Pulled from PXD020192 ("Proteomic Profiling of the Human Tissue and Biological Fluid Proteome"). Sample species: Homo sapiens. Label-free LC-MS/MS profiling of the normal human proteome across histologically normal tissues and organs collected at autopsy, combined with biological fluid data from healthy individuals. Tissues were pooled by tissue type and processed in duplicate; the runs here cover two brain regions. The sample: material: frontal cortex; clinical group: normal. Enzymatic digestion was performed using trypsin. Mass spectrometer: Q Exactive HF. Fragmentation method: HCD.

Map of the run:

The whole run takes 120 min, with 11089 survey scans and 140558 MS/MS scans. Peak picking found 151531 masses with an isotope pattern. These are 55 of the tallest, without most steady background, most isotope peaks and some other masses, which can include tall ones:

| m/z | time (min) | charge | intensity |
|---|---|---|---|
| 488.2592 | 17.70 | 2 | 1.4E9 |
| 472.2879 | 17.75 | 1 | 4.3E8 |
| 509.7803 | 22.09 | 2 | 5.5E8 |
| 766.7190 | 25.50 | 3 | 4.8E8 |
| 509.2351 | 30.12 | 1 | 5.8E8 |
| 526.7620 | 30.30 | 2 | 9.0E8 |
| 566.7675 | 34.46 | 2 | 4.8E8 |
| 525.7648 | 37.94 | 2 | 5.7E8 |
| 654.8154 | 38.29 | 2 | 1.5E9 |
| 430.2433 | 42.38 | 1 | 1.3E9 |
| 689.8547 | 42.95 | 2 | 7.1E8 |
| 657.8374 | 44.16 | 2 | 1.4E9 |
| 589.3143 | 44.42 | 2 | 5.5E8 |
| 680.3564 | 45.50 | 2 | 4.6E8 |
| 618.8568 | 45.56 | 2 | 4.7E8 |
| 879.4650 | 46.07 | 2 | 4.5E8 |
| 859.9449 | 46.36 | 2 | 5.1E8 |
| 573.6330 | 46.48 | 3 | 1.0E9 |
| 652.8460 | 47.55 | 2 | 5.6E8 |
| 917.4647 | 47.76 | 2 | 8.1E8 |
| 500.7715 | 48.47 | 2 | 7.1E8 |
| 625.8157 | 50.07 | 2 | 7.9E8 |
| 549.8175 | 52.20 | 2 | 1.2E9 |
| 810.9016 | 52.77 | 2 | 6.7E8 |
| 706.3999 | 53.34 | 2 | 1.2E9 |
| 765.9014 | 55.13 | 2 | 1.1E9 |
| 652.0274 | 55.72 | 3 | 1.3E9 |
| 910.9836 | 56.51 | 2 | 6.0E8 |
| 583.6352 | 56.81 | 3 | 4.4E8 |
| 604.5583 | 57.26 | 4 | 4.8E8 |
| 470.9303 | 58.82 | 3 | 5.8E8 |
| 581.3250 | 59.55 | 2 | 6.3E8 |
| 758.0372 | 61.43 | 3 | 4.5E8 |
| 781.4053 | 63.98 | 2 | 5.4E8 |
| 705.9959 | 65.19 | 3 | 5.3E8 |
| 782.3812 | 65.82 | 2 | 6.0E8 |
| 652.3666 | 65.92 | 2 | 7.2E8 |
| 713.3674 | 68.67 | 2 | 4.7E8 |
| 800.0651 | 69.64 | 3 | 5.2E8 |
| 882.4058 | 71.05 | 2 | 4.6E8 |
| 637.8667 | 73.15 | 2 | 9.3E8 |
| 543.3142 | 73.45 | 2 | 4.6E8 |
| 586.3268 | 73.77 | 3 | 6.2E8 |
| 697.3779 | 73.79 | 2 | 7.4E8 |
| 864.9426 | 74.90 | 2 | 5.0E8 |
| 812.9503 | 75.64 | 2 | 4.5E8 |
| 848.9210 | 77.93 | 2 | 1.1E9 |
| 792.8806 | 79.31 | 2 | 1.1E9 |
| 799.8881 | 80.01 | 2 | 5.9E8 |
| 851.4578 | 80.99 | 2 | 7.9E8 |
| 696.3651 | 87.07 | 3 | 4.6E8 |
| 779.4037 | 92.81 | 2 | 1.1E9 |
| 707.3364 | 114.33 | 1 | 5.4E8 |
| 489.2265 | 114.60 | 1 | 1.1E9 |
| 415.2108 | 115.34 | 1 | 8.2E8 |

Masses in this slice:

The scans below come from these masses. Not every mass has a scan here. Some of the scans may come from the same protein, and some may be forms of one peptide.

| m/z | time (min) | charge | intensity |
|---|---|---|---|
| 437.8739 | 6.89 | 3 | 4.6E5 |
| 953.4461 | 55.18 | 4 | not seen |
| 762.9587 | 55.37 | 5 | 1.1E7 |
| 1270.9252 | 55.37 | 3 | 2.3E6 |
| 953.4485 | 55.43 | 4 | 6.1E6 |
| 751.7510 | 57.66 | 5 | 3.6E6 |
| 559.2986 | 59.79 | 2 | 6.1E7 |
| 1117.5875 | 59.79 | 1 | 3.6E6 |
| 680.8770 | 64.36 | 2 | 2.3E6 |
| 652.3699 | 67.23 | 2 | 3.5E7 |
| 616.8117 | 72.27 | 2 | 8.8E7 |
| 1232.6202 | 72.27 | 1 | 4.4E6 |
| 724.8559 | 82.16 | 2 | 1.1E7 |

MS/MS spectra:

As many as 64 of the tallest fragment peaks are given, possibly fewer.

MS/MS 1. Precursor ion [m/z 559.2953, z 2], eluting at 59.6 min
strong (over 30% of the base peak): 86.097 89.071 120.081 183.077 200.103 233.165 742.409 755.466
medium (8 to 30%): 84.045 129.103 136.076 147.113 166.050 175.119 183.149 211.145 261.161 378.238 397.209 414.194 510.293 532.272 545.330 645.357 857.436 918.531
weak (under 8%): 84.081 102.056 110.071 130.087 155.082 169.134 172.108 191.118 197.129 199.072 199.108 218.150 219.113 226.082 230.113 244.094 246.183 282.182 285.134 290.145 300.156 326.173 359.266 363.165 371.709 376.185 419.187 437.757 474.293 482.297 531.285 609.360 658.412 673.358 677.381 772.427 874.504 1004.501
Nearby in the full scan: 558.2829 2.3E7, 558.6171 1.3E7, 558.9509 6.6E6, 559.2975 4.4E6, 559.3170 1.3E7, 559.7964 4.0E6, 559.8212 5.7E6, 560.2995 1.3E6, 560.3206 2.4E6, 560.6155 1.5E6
Peptide: LFDPIIEDR (high)
Fragment assignments:
84.045 imm E-H2O
86.097 imm L/I
102.056 imm E
120.081 imm F
175.119 y1+
233.165 a2+
261.161 b2+
290.145 y2+
326.173 internal DPI
371.709 y6++
376.185 b3+
419.187 y3+
532.272 y4+
645.357 y5+
742.409 y6+
857.436 y7+
1004.501 y8+

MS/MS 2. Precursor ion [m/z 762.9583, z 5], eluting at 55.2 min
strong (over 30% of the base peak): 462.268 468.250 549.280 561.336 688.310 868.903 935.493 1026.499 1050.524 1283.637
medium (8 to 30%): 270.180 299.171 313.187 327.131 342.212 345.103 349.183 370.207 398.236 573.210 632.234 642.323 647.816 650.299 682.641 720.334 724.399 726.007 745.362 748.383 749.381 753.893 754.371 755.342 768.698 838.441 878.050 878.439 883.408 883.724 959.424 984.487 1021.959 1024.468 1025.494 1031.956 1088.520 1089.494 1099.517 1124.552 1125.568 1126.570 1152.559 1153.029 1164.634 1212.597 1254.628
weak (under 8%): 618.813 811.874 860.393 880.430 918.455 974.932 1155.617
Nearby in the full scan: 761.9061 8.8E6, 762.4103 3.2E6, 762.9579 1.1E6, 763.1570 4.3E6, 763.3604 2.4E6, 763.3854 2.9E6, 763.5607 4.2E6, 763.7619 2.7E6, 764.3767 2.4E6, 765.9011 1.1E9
Peptide: (+57.02)-HGGYKPSDEHKTDLNPDNLQGGDDLDPNYVLSSR (very low); or HGGYKPSDEH(+57.02)KTDLNPDNLQGGDDLDPNYVLSSR (very low); or H(+57.02)GGYKPSDEHKTDLNPDNLQGGDDLDPNYVLSSR (very low)
Fragment assignments for the first candidate:
299.171 internal LQG
313.187 internal KPS
327.131 internal NPD
345.103 internal GGDD
349.183 y3+
462.268 y4+
468.250 y8++
561.336 y5+
650.299 b17+++
688.310 b18+++
724.399 y6+
726.007 b19+++
745.362 y14-H2O++
755.342 b13++
768.698 b20+++
811.874 b14++
838.441 y7+
860.393 b15-NH3++
868.903 b15++
918.455 y8-NH3+
935.493 y8+
959.424 b26+++
974.932 b17++
1031.956 b18++
1050.524 y9+
1088.520 b19++

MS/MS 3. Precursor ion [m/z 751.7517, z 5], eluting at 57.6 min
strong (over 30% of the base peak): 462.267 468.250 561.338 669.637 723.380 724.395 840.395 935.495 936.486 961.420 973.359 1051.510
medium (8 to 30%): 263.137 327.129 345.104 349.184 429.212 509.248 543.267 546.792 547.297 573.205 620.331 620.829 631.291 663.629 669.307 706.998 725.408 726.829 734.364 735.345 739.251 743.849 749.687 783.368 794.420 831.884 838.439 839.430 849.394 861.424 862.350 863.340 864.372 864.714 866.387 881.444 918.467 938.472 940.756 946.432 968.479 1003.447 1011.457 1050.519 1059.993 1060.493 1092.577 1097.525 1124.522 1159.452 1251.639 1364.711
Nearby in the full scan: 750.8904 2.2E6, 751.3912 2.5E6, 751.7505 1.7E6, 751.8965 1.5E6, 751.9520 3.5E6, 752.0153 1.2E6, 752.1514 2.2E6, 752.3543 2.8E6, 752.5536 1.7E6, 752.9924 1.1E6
Peptide: HGGYKPSDEHKTDLNPDNLQGGDDLDPNYVLSSR via the M+1 peak (low); or HGGYKPSDEHKTDLNPDNLQ(+0.98)GGDDLDPNYVLSSR (very low); or HGGYKPSDEHKTDLNPDN(+0.98)LQGGDDLDPNYVLSSR (very low)
Fragment assignments for the first candidate:
263.137 internal YV
327.129 internal NPD
345.104 internal GGDD
349.184 y3+
462.267 y4+
468.250 y8++
543.267 b5+
561.338 y5+
631.291 b17+++
669.307 b12++
706.998 b19+++
724.395 y6+
726.829 b13++
749.687 b20+++
783.368 b14++
831.884 b15-NH3++
838.439 y7+
840.395 b15++
918.467 y8-NH3+
935.495 y8+
946.432 b17++
1003.447 b18++
1050.519 y9+
1059.993 b19++
1060.493 b19++ iso1

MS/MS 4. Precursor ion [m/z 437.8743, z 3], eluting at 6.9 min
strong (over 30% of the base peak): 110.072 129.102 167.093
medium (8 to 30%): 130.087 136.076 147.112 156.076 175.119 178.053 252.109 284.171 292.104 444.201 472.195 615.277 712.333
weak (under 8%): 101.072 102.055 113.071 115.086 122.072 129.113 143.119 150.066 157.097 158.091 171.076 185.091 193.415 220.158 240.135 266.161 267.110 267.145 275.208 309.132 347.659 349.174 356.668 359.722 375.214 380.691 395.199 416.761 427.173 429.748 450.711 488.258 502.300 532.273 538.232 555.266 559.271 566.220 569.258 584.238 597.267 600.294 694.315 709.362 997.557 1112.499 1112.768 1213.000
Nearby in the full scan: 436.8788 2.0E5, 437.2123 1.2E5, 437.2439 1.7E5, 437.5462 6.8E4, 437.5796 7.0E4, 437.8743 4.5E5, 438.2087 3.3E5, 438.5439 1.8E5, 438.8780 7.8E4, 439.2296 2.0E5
Peptide: (+57.02)-HGGYKPSDEHK (medium); or H(+57.02)GGYKPSDEHK (very low)
Fragment assignments for the first candidate:
102.055 imm E
110.072 imm H
129.102 y1-H2O+
130.087 y1-NH3+
136.076 imm Y
147.112 y1+
157.097 internal PS-CO
167.093 a1+
185.091 internal PS
252.109 b2+
266.161 y2-H2O+
267.110 internal EH
267.145 y2-NH3+
284.171 y2+
309.132 b3+
347.659 y6-H2O++
349.174 b6++
356.668 y6++
395.199 y3-H2O+
444.201 a4+
472.195 b4+
559.271 y10++
566.220 internal PSDEH
597.267 y5-H2O+
600.294 b5+
615.277 y5+
694.315 y6-H2O+
712.333 y6+

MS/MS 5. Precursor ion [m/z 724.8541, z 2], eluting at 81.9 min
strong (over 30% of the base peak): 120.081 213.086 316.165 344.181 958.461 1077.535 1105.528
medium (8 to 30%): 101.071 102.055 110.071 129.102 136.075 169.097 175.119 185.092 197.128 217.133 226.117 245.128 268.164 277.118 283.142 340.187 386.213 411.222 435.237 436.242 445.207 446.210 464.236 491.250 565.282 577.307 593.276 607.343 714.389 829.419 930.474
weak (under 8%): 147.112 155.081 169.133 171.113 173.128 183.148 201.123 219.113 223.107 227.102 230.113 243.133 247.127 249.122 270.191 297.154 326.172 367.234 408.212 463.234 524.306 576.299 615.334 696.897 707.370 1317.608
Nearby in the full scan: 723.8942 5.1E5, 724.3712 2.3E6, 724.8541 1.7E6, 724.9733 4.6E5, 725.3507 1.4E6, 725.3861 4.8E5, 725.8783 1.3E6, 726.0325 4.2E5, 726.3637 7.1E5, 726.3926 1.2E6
Peptide: LRFPAEDEFPDL (high)
Fragment assignments:
102.055 imm E
120.081 imm F
247.127 y2+
270.191 b2+
316.165 internal FPA
326.172 y3-H2O+
344.181 y3+
445.207 internal FPAE
491.250 y4+
593.276 b10-NH3++
714.389 b6+
829.419 b7+
958.461 b8+
1077.535 a9+
1105.528 b9+
1317.608 b11+

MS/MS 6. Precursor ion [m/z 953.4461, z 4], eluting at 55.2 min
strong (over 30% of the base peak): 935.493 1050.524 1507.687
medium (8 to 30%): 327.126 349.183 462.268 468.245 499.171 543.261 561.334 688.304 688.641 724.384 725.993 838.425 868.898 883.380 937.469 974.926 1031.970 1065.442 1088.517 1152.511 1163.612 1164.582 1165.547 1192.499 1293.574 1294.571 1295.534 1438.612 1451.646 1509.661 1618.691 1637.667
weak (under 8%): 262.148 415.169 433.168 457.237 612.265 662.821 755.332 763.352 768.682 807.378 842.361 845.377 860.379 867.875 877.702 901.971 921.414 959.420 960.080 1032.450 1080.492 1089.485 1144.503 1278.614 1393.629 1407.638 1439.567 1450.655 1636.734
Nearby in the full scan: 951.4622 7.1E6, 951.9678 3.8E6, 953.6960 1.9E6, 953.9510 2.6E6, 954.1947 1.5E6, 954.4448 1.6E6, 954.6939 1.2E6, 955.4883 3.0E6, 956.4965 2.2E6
Peptide: HGGYKPSDEH(+57.02)KTDLNPDNLQGGDDLDPNYVLSSR (low); or HGGYKPSDEHK(+57.02)TDLNPDNLQGGDDLDPNYVLSSR (very low); or HGGYKPSDE(+57.02)HKTDLNPDNLQGGDDLDPNYVLSSR (very low)
Fragment assignments for the first candidate:
262.148 y2+
327.126 internal NPD
349.183 y3+
415.169 b4+
462.268 y4+
468.245 y8++
543.261 b5+
561.334 y5+
688.304 b18+++
688.641 b18+++ iso1
724.384 y6+
725.993 b19+++
755.332 b13++
768.682 b20+++
838.425 y7+
842.361 b8+
860.379 b15-NH3++
868.898 b15++
883.380 b24+++
935.493 y8+
959.420 b26+++
974.926 b17++
1031.970 b18++
1050.524 y9+
1088.517 b19++
1152.511 b20++
1163.612 y10+
1278.614 y11+
1293.574 b11+
1294.571 b11+ iso1
1393.629 y12+
1438.612 b26++
1450.655 y13+
1451.646 y13+ iso1
1507.687 y14+
1509.661 b13+
1618.691 y15-NH3+

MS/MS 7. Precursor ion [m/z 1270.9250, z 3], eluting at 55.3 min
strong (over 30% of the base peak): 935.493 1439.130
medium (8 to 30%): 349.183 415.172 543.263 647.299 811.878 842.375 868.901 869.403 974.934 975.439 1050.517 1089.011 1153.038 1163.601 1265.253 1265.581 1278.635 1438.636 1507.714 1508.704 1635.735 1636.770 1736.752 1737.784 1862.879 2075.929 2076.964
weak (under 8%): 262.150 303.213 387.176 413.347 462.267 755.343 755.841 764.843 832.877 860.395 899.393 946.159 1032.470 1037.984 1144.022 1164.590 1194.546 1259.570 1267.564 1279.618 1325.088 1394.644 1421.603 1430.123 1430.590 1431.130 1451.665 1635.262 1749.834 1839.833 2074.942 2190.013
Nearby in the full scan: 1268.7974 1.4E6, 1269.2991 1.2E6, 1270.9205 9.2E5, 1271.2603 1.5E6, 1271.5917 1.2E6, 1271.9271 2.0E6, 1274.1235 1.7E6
Peptide: HGGYKPSDEH(+57.02)KTDLNPDNLQGGDDLDPNYVLSSR (low); or HGGYKPSDEHK(+57.02)TDLNPDNLQGGDDLDPNYVLSSR (very low); or HGGYKPSDE(+57.02)HKTDLNPDNLQGGDDLDPNYVLSSR (very low)
Fragment assignments for the first candidate:
262.150 y2+
349.183 y3+
387.176 a4+
415.172 b4+
462.267 y4+
543.263 b5+
647.299 b11++
755.343 b13++
755.841 b13++ iso1
811.878 b14++
842.375 b8+
860.395 b15-NH3++
868.901 b15++
869.403 b15++ iso1
935.493 y8+
974.934 b17++
975.439 b17++ iso1
1037.984 y19++
1050.517 y9+
1144.022 b20-NH3++
1163.601 y10+
1259.570 y23++
1265.253 prec-NH3+++
1265.581 prec-NH3+++ iso1
1278.635 y11+
1394.644 b12+
1430.123 b26-NH3++
1438.636 b26++
1507.714 y14+
1635.735 y15+
1862.879 y17+
2074.942 y19+
2075.929 y19+ iso1

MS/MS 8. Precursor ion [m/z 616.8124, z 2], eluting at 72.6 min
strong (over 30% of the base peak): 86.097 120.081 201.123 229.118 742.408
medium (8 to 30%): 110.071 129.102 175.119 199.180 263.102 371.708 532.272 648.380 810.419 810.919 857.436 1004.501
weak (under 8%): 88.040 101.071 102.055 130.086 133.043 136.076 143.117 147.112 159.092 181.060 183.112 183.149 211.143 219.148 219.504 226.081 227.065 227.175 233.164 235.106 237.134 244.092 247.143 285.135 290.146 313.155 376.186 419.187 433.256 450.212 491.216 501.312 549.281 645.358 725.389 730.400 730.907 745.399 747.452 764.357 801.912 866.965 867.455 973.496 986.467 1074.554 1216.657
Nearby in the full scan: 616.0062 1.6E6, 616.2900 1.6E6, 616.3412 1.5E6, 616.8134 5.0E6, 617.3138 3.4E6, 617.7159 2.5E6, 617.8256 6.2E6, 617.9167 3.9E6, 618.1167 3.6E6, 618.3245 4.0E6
Compared with scan 1, this peptide measures about 115.03 Da heavier. Recurring here: that scan's y2+, y3+, y4+, y5+, y6+, y6++, y7+ and y8+. Moved by the same mass: that scan's b2+ to 376.186 (b3+ here), b3+ to 491.216 (b4+ here).
Peptide: DLFDPIIEDR (high)
Fragment assignments:
86.097 imm L/I
88.040 a1+
102.055 imm E
120.081 imm F
175.119 y1+
183.149 internal PI-CO
201.123 a2+
211.143 internal PI
229.118 b2+
235.106 internal FD-CO
263.102 internal FD
290.146 y2+
371.708 y6++
376.186 b3+
419.187 y3+
491.216 b4+
532.272 y4+
645.358 y5+
725.389 y6-NH3+
742.408 y6+
857.436 y7+
1004.501 y8+
Probable co-eluting peptide: LIC(+57.02)SRPDSGLVFNVLR (3+), giving b2+ 227.175, y4+ 501.312, y5+ 648.380, y6+ 747.452, b9+ 986.467

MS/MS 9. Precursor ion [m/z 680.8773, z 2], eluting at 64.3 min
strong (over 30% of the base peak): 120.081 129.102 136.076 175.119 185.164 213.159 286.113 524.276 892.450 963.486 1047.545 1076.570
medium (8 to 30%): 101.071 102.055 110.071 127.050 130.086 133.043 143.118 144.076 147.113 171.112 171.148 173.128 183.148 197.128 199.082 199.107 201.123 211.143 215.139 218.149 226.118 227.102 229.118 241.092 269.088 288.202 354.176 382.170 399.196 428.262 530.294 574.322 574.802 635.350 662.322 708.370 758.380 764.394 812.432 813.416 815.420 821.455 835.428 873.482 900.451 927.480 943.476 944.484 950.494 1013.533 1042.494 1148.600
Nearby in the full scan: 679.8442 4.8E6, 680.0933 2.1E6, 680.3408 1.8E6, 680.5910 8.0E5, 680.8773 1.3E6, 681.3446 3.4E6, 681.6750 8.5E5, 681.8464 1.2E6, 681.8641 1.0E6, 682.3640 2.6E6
Peptide: VLTPELYAE(+57.02)LR (medium)
Fragment assignments:
102.055 imm E
136.076 imm Y
175.119 y1+
185.164 a2+
213.159 b2+
288.202 y2+
524.276 y8++
574.802 y9++
708.370 y5+
821.455 y6+
950.494 y7+
1047.545 y8+
1148.600 y9+

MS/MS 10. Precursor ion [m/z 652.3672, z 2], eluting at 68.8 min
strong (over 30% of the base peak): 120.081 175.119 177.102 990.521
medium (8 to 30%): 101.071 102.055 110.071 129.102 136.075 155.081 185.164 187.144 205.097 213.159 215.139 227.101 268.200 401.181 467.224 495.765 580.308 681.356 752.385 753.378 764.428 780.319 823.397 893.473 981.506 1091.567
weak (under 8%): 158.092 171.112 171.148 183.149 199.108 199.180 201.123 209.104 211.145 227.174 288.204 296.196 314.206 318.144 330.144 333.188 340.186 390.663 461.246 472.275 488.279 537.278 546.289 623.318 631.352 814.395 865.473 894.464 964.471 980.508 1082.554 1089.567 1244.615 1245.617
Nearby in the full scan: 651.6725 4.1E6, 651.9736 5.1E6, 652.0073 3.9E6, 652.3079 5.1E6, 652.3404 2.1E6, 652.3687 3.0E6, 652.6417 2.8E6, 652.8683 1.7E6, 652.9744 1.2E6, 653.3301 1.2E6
Peptide: VLTPELYAELR (high)
Fragment assignments:
102.055 imm E
136.075 imm Y
158.092 y1-NH3+
175.119 y1+
185.164 a2+
213.159 b2+
288.204 y2+
296.196 b3-H2O+
314.206 b3+
340.186 internal PEL
488.279 y4+
495.765 y8++
537.278 y9-H2O++
546.289 y9++
764.428 y6+
893.473 y7+
990.521 y8+
1091.567 y9+

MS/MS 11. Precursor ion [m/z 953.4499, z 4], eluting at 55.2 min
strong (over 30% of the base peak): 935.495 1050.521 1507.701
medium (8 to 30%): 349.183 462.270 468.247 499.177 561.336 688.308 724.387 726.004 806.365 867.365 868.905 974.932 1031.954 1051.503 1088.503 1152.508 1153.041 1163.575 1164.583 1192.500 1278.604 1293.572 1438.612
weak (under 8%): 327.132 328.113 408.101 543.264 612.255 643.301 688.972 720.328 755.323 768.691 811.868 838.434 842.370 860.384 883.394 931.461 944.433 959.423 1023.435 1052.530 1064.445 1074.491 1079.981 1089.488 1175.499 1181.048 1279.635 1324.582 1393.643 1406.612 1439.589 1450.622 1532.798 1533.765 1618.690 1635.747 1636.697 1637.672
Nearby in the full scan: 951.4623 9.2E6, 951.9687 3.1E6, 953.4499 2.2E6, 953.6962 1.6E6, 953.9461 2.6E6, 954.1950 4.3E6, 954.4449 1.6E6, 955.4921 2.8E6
Peptide: HGGYKPSDEH(+57.02)KTDLNPDNLQGGDDLDPNYVLSSR (low); or HGGYKPSDEHK(+57.02)TDLNPDNLQGGDDLDPNYVLSSR (very low); or HGGYKPSDE(+57.02)HKTDLNPDNLQGGDDLDPNYVLSSR (very low); or HGGYKPSDEHKTD(+57.02)LNPDNLQGGDDLDPNYVLSSR (very low)
Fragment assignments for the first candidate:
349.183 y3+
462.270 y4+
468.247 y8++
543.264 b5+
561.336 y5+
688.308 b18+++
724.387 y6+
726.004 b19+++
755.323 b13++
768.691 b20+++
811.868 b14++
838.434 y7+
842.370 b8+
860.384 b15-NH3++
868.905 b15++
883.394 b24+++
935.495 y8+
959.423 b26+++
974.932 b17++
1023.435 b18-NH3++
1031.954 b18++
1050.521 y9+
1079.981 b19-NH3++
1088.503 b19++
1152.508 b20++
1181.048 b21++
1278.604 y11+
1293.572 b11+
1324.582 b24++
1393.643 y12+
1438.612 b26++
1507.701 y14+
1635.747 y15+

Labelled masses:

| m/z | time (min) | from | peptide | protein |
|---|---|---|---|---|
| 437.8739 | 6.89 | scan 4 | (+57.02)-HGGYKPSDEHK (site uncertain) | CKB |
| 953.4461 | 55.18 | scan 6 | HGGYKPSDEH(+57.02)KTDLNPDNLQGGDDLDPNYVLSSR (only a guess) | CKB, if the peptide is right |
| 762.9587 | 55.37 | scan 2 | (+57.02)-HGGYKPSDEHKTDLNPDNLQGGDDLDPNYVLSSR (only a guess) | CKB, if the peptide is right |
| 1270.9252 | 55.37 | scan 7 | HGGYKPSDEH(+57.02)KTDLNPDNLQGGDDLDPNYVLSSR (only a guess) | CKB, if the peptide is right |
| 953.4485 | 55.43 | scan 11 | HGGYKPSDEH(+57.02)KTDLNPDNLQGGDDLDPNYVLSSR (only a guess) | CKB, if the peptide is right |
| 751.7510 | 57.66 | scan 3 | HGGYKPSDEHKTDLNPDNLQGGDDLDPNYVLSSR via the M+1 peak (modification uncertain) | CKB |
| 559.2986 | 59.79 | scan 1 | LFDPIIEDR | CKB |
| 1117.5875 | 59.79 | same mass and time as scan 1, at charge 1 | LFDPIIEDR | CKB |
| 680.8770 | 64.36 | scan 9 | VLTPELYAE(+57.02)LR (uncertain) | CKB, if the peptide is right |
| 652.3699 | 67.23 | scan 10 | VLTPELYAELR | CKB |
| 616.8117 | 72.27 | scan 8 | DLFDPIIEDR | CKB |
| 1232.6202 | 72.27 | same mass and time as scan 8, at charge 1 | DLFDPIIEDR | CKB |
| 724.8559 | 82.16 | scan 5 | LRFPAEDEFPDL | CKB |

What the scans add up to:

- Scans 1, 3, 4, 5, 8 and 10: 6 peptides of Creatine kinase B-type (CKB, P12277). These scans cover residues 12-23, 33-43 and 87-130 of its 381 residues. Scans 2, 6, 7, 9 and 11 may belong here too.